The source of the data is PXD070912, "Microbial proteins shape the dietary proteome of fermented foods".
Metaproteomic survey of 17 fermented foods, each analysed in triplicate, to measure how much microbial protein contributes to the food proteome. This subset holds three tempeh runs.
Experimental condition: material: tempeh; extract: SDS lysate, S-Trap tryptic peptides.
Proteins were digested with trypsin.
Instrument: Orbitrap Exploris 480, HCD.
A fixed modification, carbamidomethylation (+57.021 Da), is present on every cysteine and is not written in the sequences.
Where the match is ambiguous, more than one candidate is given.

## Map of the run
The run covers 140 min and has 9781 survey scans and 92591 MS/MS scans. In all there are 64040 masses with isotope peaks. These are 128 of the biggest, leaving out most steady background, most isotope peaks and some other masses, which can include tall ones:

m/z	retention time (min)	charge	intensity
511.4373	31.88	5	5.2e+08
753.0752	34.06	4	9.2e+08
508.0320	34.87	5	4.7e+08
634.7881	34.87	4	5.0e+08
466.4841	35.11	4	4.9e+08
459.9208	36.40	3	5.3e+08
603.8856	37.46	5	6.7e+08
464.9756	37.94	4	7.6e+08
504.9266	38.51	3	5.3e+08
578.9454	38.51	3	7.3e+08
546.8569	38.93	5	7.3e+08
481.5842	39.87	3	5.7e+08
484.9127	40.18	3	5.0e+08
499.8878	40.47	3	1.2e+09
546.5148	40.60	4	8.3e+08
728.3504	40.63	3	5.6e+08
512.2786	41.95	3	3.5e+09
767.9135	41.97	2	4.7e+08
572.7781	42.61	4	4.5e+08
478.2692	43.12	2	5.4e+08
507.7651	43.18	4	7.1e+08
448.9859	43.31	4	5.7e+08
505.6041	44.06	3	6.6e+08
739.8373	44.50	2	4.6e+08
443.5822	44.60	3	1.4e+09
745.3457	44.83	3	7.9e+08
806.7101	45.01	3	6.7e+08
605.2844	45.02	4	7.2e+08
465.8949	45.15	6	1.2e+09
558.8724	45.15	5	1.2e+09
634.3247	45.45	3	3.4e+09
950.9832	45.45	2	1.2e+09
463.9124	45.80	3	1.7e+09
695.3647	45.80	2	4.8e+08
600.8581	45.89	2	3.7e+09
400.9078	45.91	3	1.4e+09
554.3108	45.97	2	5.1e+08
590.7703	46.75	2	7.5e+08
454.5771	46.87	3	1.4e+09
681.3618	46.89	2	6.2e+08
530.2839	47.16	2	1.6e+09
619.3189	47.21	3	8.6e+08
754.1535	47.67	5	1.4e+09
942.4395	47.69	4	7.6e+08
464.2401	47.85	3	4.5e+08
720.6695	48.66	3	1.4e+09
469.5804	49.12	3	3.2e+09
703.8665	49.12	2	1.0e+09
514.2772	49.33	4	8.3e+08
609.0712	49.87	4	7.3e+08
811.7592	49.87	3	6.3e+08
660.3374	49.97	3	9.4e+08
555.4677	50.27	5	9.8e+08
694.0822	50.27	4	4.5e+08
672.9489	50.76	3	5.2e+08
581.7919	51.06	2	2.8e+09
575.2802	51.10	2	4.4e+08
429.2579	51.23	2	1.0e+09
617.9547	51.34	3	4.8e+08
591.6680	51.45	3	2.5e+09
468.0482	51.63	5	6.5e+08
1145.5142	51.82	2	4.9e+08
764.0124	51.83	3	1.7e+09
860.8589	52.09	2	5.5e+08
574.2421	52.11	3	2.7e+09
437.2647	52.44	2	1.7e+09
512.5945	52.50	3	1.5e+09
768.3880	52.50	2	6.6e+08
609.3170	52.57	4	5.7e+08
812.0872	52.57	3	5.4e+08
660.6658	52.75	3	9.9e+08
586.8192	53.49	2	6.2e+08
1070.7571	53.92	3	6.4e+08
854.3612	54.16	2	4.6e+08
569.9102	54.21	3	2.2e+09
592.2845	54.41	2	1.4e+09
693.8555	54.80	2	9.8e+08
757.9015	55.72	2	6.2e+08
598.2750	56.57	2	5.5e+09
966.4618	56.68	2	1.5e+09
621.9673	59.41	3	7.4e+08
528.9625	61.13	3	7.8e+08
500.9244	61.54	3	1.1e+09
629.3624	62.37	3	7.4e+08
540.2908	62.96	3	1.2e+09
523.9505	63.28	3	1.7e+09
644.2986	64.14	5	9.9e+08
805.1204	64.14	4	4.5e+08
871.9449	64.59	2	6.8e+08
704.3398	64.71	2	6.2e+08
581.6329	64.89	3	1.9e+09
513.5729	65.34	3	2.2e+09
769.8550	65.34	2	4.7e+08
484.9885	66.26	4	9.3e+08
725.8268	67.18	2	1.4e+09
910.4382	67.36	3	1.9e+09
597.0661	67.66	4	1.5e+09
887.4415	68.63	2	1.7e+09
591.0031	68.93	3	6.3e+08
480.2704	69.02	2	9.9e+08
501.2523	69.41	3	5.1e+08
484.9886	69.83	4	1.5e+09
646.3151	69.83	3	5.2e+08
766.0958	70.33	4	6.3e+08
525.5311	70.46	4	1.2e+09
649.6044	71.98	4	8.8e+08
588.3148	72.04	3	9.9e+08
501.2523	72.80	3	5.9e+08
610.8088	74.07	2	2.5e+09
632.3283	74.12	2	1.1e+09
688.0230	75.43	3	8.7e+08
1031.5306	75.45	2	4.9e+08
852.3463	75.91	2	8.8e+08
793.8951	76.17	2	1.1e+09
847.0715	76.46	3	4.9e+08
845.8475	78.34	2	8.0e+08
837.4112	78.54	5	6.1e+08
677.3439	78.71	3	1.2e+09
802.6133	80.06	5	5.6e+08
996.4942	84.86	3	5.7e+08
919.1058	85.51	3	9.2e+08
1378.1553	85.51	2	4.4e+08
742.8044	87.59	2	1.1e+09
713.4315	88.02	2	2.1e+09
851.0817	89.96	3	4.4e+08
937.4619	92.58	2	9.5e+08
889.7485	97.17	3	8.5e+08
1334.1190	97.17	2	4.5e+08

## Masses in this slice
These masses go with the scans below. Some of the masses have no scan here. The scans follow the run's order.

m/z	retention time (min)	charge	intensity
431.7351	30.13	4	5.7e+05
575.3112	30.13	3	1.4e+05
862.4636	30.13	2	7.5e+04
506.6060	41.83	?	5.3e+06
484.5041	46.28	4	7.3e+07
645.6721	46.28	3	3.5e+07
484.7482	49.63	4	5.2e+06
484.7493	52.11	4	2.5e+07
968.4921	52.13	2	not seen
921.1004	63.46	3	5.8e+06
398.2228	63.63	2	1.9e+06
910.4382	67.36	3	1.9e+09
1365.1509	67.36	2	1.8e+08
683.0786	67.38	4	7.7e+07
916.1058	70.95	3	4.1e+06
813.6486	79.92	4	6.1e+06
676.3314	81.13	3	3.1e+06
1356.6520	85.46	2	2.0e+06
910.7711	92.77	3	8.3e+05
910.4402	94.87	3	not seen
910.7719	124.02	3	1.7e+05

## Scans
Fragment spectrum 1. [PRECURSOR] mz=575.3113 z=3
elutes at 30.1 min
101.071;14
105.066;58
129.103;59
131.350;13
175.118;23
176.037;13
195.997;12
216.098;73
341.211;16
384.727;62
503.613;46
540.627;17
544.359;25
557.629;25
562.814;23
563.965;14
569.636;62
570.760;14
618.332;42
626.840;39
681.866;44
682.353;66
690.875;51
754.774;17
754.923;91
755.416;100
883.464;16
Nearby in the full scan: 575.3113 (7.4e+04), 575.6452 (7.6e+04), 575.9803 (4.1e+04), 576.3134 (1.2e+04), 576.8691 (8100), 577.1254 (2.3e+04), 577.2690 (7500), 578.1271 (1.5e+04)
Rank 1: SQKQQLQDSHQKIR
Match confidence: 99%
Matched peaks:
  175.118 y1
  544.359 y4
  341.211 y5^2
  384.727 y6^2
  883.464 y7
  562.814 y9^2
  626.840 y10^2
  690.875 y11^2
  754.923 y12^2
  503.613 y12^3
  216.098 b2
  618.332 y10-NH3^2
  681.866 y11-H2O^2
  682.353 y11-NH3^2
  569.636 prec-NH3^3
  101.071 imm(Q)

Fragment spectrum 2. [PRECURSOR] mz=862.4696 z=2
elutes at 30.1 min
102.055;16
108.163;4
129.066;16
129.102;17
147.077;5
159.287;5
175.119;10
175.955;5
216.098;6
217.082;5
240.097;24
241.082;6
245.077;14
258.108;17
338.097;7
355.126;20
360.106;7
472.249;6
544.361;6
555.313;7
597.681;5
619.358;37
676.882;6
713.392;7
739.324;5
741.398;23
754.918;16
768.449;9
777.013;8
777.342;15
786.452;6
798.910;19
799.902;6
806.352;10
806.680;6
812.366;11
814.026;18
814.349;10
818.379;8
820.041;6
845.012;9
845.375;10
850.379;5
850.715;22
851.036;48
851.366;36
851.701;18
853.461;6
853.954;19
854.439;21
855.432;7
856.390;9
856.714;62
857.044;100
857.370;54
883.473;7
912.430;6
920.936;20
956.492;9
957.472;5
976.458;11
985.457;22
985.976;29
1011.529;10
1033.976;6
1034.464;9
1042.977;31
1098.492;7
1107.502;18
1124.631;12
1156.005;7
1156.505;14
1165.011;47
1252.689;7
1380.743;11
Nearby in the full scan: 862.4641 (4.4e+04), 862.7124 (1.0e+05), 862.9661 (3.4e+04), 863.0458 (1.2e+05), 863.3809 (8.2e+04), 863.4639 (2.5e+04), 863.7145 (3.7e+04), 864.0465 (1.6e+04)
Same neutral mass as scan 1, at another charge and at about the same time. Shared peaks include scan 1's b2, y1, y4, y7 and y12^2.
Rank 1: SQKQQLQDSHQKIR
Match confidence: 90%
Matched peaks:
  175.119 y1
  544.361 y4
  768.449 y6
  883.473 y7
  1011.529 y8
  1124.631 y9
  1252.689 y10
  1380.743 y11
  754.918 y12^2
  216.098 b2
  472.249 b4
  713.392 b6
  956.492 b8
  853.461 prec-H2O^2
  853.954 prec-NH3^2

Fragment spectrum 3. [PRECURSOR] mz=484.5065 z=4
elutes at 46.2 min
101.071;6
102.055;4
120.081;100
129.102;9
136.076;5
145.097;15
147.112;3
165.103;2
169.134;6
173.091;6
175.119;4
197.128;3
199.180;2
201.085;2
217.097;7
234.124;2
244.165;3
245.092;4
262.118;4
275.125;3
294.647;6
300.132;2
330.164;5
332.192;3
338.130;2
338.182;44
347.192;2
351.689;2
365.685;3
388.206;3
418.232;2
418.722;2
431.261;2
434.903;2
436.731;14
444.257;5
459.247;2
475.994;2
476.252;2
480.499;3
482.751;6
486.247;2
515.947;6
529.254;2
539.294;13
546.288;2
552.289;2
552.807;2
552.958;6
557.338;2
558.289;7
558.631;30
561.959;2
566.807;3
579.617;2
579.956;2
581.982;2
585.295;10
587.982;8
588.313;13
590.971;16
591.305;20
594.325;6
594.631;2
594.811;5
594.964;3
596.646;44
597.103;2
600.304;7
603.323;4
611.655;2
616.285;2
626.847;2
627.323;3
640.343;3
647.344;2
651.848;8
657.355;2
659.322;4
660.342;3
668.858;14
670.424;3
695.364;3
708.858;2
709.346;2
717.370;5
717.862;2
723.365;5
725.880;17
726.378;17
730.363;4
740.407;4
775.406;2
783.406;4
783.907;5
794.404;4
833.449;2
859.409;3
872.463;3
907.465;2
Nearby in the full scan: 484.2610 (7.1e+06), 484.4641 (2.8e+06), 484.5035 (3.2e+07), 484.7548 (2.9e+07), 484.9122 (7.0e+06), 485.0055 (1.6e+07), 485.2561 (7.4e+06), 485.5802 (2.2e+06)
Rank 1: FNQRSPQLQNLRDYR
Match confidence: 90%
Matched peaks:
  175.119 y1
  338.182 y2
  418.722 y6^2
  482.751 y7^2
  539.294 y8^2
  603.323 y9^2
  651.848 y10^2
  434.903 y10^3
  695.364 y11^2
  515.947 y12^3
  558.631 y13^3
  596.646 y14^3
  262.118 b2
  730.363 b6
  365.685 b6^2
  591.305 y4-H2O
  594.811 y9-NH3^2
  245.092 b2-NH3
  529.254 b4-NH3
  616.285 b5-NH3
  234.124 a2
  101.071 imm(Q)
  120.081 imm(F)
  136.076 imm(Y)
Probable second peptide in the scan: HHLAEAAEYVGQK (3+), giving y1 147.112, b2 275.125, y3 332.192, b3 388.206, y4 431.261, b4 459.247, y5 594.325, b6 659.322, y6 723.365, y7 794.404, b8 859.409

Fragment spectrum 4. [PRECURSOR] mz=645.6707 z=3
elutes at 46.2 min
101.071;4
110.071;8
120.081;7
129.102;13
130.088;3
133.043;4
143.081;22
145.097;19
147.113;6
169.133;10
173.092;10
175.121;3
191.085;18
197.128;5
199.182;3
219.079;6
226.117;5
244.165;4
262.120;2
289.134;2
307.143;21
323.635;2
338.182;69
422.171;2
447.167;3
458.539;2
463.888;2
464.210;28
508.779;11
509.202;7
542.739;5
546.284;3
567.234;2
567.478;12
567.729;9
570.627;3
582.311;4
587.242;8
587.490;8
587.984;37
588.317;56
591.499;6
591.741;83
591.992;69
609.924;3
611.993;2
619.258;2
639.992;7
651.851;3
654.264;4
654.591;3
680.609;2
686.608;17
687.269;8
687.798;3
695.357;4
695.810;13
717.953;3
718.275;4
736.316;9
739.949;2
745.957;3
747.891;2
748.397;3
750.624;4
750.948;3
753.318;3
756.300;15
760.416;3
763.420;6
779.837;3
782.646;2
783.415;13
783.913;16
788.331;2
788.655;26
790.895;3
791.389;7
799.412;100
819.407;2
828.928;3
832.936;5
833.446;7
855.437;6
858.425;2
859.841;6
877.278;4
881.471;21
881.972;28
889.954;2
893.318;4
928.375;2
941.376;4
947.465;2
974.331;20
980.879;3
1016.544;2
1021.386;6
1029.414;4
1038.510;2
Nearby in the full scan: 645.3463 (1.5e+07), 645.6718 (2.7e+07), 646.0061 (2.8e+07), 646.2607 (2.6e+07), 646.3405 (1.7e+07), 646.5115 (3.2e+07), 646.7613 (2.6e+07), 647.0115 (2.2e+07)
Same neutral mass as scan 3, in a different charge state and at about the same time. Shared peaks include scan 3's b2, y1, y2, y10^2 and y11^2.
Rank 1: FNQRSPQLQNLRDYR
Match confidence: 90%
Matched peaks:
  175.121 y1
  338.182 y2
  651.851 y10^2
  695.357 y11^2
  262.120 b2
  546.284 b4
  858.425 b7
  799.412 b13^2
  819.407 y6-NH3
  947.465 y7-NH3
  828.928 y13-NH3^2
  790.895 b13-NH3^2
  639.992 prec-NH3^3
  101.071 imm(Q)
  120.081 imm(F)

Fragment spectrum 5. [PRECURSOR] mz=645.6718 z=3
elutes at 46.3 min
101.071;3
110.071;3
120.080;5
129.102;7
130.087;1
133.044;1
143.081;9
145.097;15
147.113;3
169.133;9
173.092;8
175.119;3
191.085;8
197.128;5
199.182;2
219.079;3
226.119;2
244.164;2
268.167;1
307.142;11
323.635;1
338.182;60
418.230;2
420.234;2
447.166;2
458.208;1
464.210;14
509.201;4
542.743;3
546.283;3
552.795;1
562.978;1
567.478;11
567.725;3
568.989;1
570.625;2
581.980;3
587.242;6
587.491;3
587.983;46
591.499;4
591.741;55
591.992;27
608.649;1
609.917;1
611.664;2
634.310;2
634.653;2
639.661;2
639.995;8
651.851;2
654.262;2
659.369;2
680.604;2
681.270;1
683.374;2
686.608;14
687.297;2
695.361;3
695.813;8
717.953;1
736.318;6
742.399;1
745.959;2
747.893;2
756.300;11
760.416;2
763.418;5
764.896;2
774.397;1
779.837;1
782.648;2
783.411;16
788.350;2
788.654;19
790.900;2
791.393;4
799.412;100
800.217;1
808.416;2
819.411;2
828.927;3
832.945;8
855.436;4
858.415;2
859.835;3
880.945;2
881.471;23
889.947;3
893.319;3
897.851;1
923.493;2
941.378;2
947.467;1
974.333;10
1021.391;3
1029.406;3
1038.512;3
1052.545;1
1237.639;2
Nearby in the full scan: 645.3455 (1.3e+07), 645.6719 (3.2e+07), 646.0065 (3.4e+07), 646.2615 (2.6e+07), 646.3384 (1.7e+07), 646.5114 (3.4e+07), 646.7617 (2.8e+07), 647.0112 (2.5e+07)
Same precursor as scan 4 and at about the same time. Shared peaks include that scan's b4, b7, b13^2, y1, y2, y10^2 and y11^2.
Rank 1: FNQRSPQLQNLRDYR
Match confidence: 90%
Matched peaks:
  175.119 y1
  338.182 y2
  651.851 y10^2
  695.361 y11^2
  546.283 b4
  858.415 b7
  799.412 b13^2
  880.945 b14^2
  819.411 y6-NH3
  947.467 y7-NH3
  764.896 y12-NH3^2
  828.927 y13-NH3^2
  790.900 b13-NH3^2
  639.661 prec-H2O^3
  639.995 prec-NH3^3
  101.071 imm(Q)
  120.080 imm(F)
Probable second peptide in the scan: TAPVAEKAKDYTLQAAEK (3+), giving y1 147.113, b2 173.092, y4 418.230, y6 659.369, y7 760.416, y9 1038.512, y11 1237.639

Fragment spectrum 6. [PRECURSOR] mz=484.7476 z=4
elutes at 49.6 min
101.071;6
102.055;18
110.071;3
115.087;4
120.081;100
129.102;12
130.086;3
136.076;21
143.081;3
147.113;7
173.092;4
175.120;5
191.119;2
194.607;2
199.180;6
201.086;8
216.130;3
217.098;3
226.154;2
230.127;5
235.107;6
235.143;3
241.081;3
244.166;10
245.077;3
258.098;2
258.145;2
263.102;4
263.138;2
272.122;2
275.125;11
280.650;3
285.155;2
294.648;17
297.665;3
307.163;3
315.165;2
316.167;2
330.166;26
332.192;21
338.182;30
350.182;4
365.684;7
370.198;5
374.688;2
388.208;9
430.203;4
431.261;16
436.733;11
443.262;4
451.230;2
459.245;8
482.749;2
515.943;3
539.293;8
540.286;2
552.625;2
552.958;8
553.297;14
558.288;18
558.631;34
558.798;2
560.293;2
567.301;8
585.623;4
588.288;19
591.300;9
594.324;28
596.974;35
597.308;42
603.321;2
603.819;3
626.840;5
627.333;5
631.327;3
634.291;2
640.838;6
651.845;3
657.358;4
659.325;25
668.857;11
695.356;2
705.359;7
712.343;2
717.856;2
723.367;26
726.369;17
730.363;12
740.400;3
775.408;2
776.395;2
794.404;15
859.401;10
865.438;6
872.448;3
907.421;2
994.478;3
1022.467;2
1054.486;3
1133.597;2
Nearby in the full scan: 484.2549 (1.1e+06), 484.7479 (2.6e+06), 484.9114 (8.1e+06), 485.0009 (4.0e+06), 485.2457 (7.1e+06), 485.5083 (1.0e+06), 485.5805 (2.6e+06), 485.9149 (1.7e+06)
Compared with scan 3, the neutral mass is about 0.96 Da heavier. The peaks in common include scan 3's y2, y7^2, y8^2, y9^2, y10^2, y11^2, y12^3 and y13^3. Moved by the same mass, divided by the ion's charge: that scan's y14^3 to 596.974.
Rank 1: FN[+0.9840]QRSPQLQNLRDYR
Match confidence: 95%
Matched peaks:
  175.120 y1
  338.182 y2
  482.749 y7^2
  539.293 y8^2
  603.321 y9^2
  651.845 y10^2
  695.356 y11^2
  515.943 y12^3
  558.631 y13^3
  596.974 y14^3
  263.102 b2
  634.291 b5
  859.401 b7
  430.203 b7^2
  591.300 y4-H2O
  705.359 y5-NH3
  594.324 y9-H2O^2
  235.107 a2
  101.071 imm(Q)
  120.081 imm(F)
  136.076 imm(Y)
  597.308 y14^3 iso1
  603.819 y9^2 iso1

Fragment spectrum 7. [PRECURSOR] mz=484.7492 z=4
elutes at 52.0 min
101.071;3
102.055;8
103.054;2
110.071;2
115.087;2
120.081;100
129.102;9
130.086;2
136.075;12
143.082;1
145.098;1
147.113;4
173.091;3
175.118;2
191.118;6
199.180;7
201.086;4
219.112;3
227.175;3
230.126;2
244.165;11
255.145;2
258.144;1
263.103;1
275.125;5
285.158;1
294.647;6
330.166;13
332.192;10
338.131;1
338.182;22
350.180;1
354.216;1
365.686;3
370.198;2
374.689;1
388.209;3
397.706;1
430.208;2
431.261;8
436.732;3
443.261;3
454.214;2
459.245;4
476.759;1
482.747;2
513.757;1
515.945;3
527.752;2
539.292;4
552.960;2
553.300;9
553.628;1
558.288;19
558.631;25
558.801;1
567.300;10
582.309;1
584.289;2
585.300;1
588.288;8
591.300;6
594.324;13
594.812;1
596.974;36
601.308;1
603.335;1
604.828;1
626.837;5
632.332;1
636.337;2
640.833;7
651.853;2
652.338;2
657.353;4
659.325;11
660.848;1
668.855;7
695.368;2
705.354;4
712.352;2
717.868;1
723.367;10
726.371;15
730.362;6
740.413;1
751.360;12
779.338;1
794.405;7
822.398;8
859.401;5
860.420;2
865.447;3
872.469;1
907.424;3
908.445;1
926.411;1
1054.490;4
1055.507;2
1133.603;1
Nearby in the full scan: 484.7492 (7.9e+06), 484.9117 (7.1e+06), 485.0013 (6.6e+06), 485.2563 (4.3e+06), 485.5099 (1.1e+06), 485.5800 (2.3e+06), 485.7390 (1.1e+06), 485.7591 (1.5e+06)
Same precursor as scan 6, but 2 min later. The peaks in common include that scan's y2, y7^2, y8^2, y10^2, y11^2, y12^3, y13^3 and y14^3.
Rank 1: FN[+0.9840]QRSPQLQNLRDYR
Match confidence: 65%
Also possible: FNQRSPQ[+0.9840]LQNLRDYR (30%)
The peaks do not settle the modification site.
Matched peaks (best match):
  175.118 y1
  338.182 y2
  482.747 y7^2
  539.292 y8^2
  651.853 y10^2
  695.368 y11^2
  515.945 y12^3
  558.631 y13^3
  596.974 y14^3
  263.103 b2
  859.401 b7
  430.208 b7^2
  591.300 y4-H2O
  705.354 y5-NH3
  594.324 y9-H2O^2
  594.812 y9-NH3^2
  101.071 imm(Q)
  120.081 imm(F)
  136.075 imm(Y)

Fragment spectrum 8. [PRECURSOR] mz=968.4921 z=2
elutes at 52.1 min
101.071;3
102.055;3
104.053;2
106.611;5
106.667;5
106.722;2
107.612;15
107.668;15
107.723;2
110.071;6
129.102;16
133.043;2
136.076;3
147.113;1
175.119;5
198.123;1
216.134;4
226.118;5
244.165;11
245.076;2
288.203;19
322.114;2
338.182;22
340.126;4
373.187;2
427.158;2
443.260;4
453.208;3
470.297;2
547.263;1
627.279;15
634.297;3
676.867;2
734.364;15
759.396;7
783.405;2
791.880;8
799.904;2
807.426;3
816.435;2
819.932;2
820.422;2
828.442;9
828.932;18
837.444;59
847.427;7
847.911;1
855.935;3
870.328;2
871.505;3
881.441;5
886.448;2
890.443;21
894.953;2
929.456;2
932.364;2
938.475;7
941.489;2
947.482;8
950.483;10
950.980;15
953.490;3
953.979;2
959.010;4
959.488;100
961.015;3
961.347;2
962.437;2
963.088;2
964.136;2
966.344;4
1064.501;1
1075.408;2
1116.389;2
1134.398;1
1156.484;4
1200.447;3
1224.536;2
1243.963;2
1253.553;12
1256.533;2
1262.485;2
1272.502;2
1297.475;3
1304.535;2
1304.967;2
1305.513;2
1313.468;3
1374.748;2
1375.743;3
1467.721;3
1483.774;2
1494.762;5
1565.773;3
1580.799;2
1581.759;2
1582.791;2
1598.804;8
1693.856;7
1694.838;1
Same neutral mass as scan 6, at another charge, but 3 min later. Shared peaks include scan 6's b5, y1 and y2.
Rank 1: FN[+0.9840]QRSPQLQNLRDYR
Match confidence: 98%
Matched peaks:
  175.119 y1
  338.182 y2
  453.208 y3
  837.444 y13^2
  894.953 y14^2
  547.263 b4
  634.297 b5
  1483.774 b12
  1598.804 b13
  799.904 b13^2
  881.441 b14^2
  828.442 y13-H2O^2
  828.932 y13-NH3^2
  886.448 y14-NH3^2
  1580.799 b13-H2O
  959.488 prec-H2O^2
  198.123 PQ-CO internal
  226.118 PQ internal
  101.071 imm(Q)
  136.076 imm(Y)

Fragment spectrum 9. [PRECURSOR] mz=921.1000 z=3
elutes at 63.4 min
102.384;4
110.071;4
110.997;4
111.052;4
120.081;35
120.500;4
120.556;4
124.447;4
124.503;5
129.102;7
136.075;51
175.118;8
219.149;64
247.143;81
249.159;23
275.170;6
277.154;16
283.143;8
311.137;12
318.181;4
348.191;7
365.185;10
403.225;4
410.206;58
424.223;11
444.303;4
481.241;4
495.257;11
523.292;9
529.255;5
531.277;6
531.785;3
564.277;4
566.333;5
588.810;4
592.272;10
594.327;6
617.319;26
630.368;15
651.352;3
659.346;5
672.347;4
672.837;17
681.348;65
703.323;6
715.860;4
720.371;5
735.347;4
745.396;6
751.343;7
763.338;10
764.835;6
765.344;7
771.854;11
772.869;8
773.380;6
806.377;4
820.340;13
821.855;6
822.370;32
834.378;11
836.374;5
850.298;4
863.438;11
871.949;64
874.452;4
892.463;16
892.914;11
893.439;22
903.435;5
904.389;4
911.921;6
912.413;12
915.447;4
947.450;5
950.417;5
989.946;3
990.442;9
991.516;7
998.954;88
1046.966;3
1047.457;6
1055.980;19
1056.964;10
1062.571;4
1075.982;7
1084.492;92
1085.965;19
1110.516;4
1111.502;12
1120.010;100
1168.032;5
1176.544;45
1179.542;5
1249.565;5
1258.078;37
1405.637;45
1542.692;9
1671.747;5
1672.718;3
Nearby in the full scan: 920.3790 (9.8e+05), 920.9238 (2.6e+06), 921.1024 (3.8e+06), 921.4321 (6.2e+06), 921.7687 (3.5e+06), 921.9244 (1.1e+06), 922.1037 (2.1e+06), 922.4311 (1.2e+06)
Rank 1: VFYLAGNPDIEHPETM[+31.9898]QQQQQQK
Match confidence: 90%
Matched peaks:
  275.170 y2
  403.225 y3
  659.346 y5
  1179.542 y9
  1405.637 y11
  703.323 y11^2
  1542.692 y12
  771.854 y12^2
  1671.747 y13
  836.374 y13^2
  892.914 y14^2
  950.417 y15^2
  998.954 y16^2
  1055.980 y17^2
  1084.492 y18^2
  1120.010 y19^2
  1176.544 y20^2
  1258.078 y21^2
  247.143 b2
  410.206 b3
  523.292 b4
  594.327 b5
  651.352 b6
  129.102 y1-H2O
  763.338 y12-NH3^2
  989.946 y16-H2O^2
  990.442 y16-NH3^2
  1046.966 y17-H2O^2
  1047.457 y17-NH3^2
  1075.982 y18-NH3^2
  1111.502 y19-NH3^2
  1168.032 y20-NH3^2
  1249.565 y21-NH3^2
  219.149 a2
  566.333 a5
  249.159 YL-CO internal
  277.154 YL internal
  283.143 FY-CO internal
  311.137 FY internal
  348.191 YLA internal
  424.223 FYL internal
  495.257 FYLA internal
  592.272 PDIEH internal
  110.071 imm(H)
  120.081 imm(F)
  136.075 imm(Y)

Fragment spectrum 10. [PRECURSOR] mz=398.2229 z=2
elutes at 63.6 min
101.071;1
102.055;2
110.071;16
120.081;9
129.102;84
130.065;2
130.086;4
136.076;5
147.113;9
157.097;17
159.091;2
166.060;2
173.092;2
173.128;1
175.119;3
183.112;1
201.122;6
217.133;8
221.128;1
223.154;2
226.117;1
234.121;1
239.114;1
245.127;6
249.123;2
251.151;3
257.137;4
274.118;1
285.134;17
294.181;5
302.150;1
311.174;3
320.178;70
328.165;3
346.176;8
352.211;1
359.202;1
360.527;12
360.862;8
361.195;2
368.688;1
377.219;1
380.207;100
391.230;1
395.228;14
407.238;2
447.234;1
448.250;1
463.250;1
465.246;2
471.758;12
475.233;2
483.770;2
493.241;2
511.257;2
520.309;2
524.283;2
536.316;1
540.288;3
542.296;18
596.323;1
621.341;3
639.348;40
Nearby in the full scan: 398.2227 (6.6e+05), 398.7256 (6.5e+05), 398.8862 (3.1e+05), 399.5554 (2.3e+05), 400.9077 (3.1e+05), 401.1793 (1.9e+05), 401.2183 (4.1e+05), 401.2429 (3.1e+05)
Rank 1: GVPFTFK
Match confidence: 99%
Matched peaks:
  147.113 y1
  294.181 y2
  395.228 y3
  542.296 y4
  639.348 y5
  320.178 y5^2
  157.097 b2
  130.086 y1-NH3
  377.219 y3-H2O
  524.283 y4-H2O
  621.341 y5-H2O
  311.174 y5-H2O^2
  361.195 y6-NH3^2
  129.102 a2
  217.133 PF-CO internal
  221.128 FT-CO internal
  245.127 PF internal
  249.123 FT internal
  328.165 PFT-H2O internal
  346.176 PFT internal
  493.241 PFTF internal
  120.081 imm(F)

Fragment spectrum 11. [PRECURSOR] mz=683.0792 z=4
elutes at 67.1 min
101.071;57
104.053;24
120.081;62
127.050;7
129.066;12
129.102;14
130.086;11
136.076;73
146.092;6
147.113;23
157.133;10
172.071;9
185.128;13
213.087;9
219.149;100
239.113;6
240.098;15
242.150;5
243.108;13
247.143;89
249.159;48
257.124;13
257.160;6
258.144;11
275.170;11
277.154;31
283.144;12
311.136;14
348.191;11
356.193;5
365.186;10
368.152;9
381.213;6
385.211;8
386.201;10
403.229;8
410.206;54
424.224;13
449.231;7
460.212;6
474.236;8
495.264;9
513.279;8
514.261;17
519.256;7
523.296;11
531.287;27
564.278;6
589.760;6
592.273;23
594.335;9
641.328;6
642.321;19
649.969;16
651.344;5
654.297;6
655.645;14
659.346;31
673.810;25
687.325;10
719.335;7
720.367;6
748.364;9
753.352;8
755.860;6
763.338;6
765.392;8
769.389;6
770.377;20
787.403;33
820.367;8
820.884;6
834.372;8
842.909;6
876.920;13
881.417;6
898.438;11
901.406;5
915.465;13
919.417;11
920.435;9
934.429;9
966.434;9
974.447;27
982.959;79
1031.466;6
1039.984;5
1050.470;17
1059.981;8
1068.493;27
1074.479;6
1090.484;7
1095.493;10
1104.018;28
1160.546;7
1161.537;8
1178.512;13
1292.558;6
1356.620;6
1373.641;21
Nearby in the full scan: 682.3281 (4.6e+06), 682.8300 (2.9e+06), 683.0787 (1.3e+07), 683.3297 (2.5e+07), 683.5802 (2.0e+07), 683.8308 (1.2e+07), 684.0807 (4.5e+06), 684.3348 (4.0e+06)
Relative to scan 9, the neutral mass is about 31.99 Da lighter. Shared peaks include that scan's b2, b3, b4, b5, b6, y2, y3 and y5. Moved by the same mass, divided by the ion's charge: that scan's y11 to 1373.641, y11^2 to 687.325, y12^2 to 755.860, y13^2 to 820.367, y14^2 to 876.920.
Rank 1: VFYLAGNPDIEHPETMQQQQQQK
Match confidence: 99%
Matched peaks:
  147.113 y1
  275.170 y2
  403.229 y3
  531.287 y4
  659.346 y5
  787.403 y6
  915.465 y7
  1373.641 y11
  687.325 y11^2
  755.860 y12^2
  820.367 y13^2
  876.920 y14^2
  934.429 y15^2
  982.959 y16^2
  655.645 y16^3
  1039.984 y17^2
  1068.493 y18^2
  1104.018 y19^2
  1160.546 y20^2
  247.143 b2
  410.206 b3
  523.296 b4
  594.335 b5
  651.344 b6
  765.392 b7
  129.102 y1-H2O
  130.086 y1-NH3
  257.160 y2-H2O
  258.144 y2-NH3
  386.201 y3-NH3
  513.279 y4-H2O
  514.261 y4-NH3
  642.321 y5-NH3
  770.377 y6-NH3
  898.438 y7-NH3
  1356.620 y11-NH3
  974.447 y16-NH3^2
  1031.466 y17-NH3^2
  1059.981 y18-NH3^2
  1095.493 y19-NH3^2
  748.364 b7-NH3
  219.149 a2
  129.066 AG internal
  157.133 LA-CO internal
  172.071 GN internal
  185.128 LA internal
  213.087 PD internal
  242.150 LAG internal
  243.108 AGN internal
  249.159 YL-CO internal
  257.124 QQ internal
  277.154 YL internal
  283.144 FY-CO internal
  311.136 FY internal
  348.191 YLA internal
  356.193 LAGN internal
  424.224 FYL internal
  592.273 PDIEH internal
  101.071 imm(Q)
  104.053 imm(M)
  120.081 imm(F)
  136.076 imm(Y)

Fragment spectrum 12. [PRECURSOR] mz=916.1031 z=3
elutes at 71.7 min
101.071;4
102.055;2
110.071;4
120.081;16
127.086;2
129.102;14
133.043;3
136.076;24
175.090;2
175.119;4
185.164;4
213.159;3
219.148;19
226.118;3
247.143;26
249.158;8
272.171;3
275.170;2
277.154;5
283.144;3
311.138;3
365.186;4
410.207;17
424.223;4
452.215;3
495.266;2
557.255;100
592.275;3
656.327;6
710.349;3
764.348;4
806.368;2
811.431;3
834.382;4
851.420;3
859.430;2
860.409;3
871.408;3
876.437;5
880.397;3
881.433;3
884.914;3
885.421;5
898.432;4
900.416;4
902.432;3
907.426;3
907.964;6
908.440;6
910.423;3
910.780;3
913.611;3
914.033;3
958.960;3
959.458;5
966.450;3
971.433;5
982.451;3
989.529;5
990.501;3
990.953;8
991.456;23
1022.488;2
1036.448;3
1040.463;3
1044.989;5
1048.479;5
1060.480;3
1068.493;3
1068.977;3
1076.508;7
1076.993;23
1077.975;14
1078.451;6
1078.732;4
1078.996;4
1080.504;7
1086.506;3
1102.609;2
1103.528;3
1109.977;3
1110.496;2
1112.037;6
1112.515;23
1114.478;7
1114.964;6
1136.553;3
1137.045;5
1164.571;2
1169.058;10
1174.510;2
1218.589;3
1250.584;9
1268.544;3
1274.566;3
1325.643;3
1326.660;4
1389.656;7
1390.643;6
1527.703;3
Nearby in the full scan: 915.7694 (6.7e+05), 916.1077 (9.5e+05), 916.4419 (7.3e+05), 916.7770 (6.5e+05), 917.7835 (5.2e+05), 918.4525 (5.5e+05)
Rank 1: VFYLAGNPDIEHPETM[+15.9949]QQQ[+0.9840]QQQK
Match confidence: 20%
Also possible: VFYLAGNPDIEHPETM[+15.9949]Q[+0.9840]QQQQQK (15%); VFYLAGNPDIEHPETM[+15.9949]QQ[+0.9840]QQQQK (15%); VFYLAGNPDIEHPETM[+15.9949]QQQQQ[+0.9840]QK (15%)
The peaks do not settle the modification site.
Matched peaks (best match):
  275.170 y2
  1390.643 y11
  1527.703 y12
  764.348 y12^2
  885.421 y14^2
  991.456 y16^2
  1048.479 y17^2
  1076.993 y18^2
  1112.515 y19^2
  1169.058 y20^2
  1250.584 y21^2
  247.143 b2
  410.207 b3
  129.102 y1-H2O
  982.451 y16-H2O^2
  1044.989 y18-CH4SO^2
  1068.493 y18-NH3^2
  1080.504 y19-CH4SO^2
  1137.045 y20-CH4SO^2
  1218.589 y21-CH4SO^2
  959.458 b9-H2O
  907.426 b16-NH3^2
  971.433 b17-NH3^2
  219.148 a2
  910.423 prec-NH3^3
  424.223 FYL internal
  495.266 FYLA internal
  592.275 PDIEH internal
  101.071 imm(Q)
  102.055 imm(E)
  110.071 imm(H)
  120.081 imm(F)
  136.076 imm(Y)

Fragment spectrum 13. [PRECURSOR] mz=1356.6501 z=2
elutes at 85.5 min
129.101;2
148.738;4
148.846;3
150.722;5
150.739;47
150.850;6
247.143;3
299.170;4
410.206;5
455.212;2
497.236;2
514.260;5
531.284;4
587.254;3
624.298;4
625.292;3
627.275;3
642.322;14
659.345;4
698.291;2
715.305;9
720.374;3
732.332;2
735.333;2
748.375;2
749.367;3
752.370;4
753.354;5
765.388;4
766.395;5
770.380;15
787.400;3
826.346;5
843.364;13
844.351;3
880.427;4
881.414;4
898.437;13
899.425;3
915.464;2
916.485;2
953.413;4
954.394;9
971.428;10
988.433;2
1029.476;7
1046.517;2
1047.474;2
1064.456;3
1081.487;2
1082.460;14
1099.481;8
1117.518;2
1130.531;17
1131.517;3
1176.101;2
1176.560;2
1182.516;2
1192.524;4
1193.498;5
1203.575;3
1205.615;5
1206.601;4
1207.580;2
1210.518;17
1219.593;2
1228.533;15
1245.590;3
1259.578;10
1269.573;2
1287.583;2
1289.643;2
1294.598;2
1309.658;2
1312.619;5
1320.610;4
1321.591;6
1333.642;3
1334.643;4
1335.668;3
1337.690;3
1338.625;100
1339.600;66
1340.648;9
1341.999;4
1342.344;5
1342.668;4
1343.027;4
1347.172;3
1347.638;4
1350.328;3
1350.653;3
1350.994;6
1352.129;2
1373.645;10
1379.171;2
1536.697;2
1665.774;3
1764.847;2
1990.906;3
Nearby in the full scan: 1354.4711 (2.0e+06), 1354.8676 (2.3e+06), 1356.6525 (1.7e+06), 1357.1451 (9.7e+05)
Rank 1: no peptide assigned

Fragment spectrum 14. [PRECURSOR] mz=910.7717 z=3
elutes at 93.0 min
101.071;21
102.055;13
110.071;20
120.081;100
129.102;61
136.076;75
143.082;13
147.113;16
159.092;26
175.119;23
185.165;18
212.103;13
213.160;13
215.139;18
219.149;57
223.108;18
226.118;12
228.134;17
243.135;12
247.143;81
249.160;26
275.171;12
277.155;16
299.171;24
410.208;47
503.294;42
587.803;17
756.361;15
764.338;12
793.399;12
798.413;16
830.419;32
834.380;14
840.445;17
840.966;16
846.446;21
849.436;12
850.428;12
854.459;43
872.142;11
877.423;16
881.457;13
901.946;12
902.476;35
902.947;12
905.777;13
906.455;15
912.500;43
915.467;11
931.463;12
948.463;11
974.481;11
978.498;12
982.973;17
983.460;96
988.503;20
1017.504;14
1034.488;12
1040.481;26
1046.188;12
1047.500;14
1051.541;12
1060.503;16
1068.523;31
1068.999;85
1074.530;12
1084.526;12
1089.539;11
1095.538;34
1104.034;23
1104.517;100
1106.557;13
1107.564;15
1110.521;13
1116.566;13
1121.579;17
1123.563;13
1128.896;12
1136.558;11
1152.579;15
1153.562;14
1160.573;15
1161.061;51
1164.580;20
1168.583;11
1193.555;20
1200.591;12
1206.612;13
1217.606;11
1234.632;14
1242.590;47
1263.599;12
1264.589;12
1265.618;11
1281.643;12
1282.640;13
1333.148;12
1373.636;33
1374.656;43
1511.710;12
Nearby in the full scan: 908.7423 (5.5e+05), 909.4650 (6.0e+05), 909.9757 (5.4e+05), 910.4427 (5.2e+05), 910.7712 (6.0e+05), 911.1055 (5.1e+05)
Rank 1: VFYLAGNPDIEHPETMQ[+0.9840]QQQQQK
Match confidence: 20%
Also possible: VFYLAGNPDIEHPETMQQ[+0.9840]QQQQK (15%); VFYLAGNPDIEHPETMQQQ[+0.9840]QQQK (15%); VFYLAGNPDIEHPETMQQQQQ[+0.9840]QK (15%)
The peaks do not settle the modification site.
Matched peaks (best match):
  147.113 y1
  275.171 y2
  1047.500 y8
  1374.656 y11
  1511.710 y12
  756.361 y12^2
  877.423 y14^2
  983.460 y16^2
  1040.481 y17^2
  1068.999 y18^2
  1104.517 y19^2
  1161.061 y20^2
  1242.590 y21^2
  247.143 b2
  410.208 b3
  129.102 y1-H2O
  219.149 a2
  101.071 imm(Q)
  102.055 imm(E)
  110.071 imm(H)
  120.081 imm(F)
  136.076 imm(Y)

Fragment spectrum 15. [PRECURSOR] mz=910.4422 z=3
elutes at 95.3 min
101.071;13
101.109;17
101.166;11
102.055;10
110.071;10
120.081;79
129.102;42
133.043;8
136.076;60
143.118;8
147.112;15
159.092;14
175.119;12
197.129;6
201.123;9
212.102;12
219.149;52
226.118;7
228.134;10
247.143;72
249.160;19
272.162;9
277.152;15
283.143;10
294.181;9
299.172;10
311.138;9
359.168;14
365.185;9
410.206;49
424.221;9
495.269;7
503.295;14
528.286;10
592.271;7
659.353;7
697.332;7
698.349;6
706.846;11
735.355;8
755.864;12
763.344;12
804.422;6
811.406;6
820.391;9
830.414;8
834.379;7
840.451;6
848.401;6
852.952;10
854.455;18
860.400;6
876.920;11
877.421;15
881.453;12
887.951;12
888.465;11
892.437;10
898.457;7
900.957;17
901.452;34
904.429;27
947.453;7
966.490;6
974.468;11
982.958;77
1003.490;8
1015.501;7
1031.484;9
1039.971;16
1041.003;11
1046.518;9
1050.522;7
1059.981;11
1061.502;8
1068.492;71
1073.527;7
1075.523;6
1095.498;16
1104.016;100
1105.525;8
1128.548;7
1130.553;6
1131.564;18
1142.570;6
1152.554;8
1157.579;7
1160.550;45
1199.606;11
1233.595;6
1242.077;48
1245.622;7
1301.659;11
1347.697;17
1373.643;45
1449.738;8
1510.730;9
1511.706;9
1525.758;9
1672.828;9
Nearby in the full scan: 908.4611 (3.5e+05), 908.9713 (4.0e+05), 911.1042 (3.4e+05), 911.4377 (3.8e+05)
Same neutral mass as scan 11, in a different charge state, but 28 min later. Shared peaks include that scan's y11, y12^2, y14^2, y16^2, y17^2, y18^2, y19^2 and y20^2.
Rank 1: VFYLAGNPDIEHPETMQQQQQQK
Match confidence: 90%
Matched peaks:
  147.112 y1
  659.353 y5
  1046.518 y8
  1373.643 y11
  1510.730 y12
  755.864 y12^2
  820.391 y13^2
  876.920 y14^2
  982.958 y16^2
  1039.971 y17^2
  1068.492 y18^2
  1104.016 y19^2
  1160.550 y20^2
  1242.077 y21^2
  247.143 b2
  410.206 b3
  129.102 y1-H2O
  1031.484 y17-NH3^2
  1059.981 y18-NH3^2
  1095.498 y19-NH3^2
  1233.595 y21-NH3^2
  1073.527 b10-NH3
  219.149 a2
  904.429 prec-H2O^3
  212.102 NP internal
  249.160 YL-CO internal
  277.152 YL internal
  283.143 FY-CO internal
  311.138 FY internal
  424.221 FYL internal
  592.271 PDIEH internal
  101.071 imm(Q)
  102.055 imm(E)
  110.071 imm(H)
  120.081 imm(F)
  136.076 imm(Y)
  877.421 y14^2 iso1

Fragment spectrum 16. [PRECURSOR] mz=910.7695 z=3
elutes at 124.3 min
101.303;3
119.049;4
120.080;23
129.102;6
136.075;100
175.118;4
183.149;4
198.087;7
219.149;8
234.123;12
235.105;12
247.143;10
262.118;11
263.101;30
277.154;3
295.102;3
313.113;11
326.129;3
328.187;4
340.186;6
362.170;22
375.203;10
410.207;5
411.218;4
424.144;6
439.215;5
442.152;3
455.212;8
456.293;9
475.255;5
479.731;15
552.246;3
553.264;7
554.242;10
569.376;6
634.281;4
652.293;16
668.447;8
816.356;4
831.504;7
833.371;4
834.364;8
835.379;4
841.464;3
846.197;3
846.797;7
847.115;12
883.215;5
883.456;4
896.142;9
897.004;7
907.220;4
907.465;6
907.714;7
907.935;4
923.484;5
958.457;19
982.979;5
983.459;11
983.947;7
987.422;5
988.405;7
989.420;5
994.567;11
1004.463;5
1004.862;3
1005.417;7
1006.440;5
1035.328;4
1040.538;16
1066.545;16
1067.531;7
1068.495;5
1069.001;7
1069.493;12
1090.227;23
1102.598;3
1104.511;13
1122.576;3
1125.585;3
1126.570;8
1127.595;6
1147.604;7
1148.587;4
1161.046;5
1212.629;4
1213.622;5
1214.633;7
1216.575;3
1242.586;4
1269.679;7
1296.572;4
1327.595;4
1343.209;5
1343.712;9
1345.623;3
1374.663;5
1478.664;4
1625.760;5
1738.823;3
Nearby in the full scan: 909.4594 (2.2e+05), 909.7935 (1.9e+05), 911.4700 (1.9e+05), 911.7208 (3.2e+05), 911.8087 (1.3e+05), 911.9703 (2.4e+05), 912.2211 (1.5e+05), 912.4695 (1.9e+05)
Rank 1: no peptide assigned

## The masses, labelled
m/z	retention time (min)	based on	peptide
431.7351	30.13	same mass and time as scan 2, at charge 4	SQKQQLQDSHQKIR
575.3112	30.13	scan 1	SQKQQLQDSHQKIR
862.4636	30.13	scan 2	SQKQQLQDSHQKIR
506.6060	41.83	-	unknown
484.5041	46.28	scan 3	FNQRSPQLQNLRDYR
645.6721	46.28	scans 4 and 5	FNQRSPQLQNLRDYR
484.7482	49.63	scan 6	FN[+0.9840]QRSPQLQNLRDYR
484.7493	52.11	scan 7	FN[+0.9840]QRSPQLQNLRDYR (site uncertain)
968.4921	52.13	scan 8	FN[+0.9840]QRSPQLQNLRDYR
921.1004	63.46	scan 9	VFYLAGNPDIEHPETM[+31.9898]QQQQQQK
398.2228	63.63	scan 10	GVPFTFK
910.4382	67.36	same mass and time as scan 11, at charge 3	VFYLAGNPDIEHPETMQQQQQQK
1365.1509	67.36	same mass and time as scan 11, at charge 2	VFYLAGNPDIEHPETMQQQQQQK
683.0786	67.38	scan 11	VFYLAGNPDIEHPETMQQQQQQK
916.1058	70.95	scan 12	VFYLAGNPDIEHPETM[+15.9949]QQQ[+0.9840]QQQK (only a guess)
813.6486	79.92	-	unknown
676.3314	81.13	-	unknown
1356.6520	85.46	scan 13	unknown
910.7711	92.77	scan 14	VFYLAGNPDIEHPETMQ[+0.9840]QQQQQK (only a guess)
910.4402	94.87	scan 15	VFYLAGNPDIEHPETMQQQQQQK
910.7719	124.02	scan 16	unknown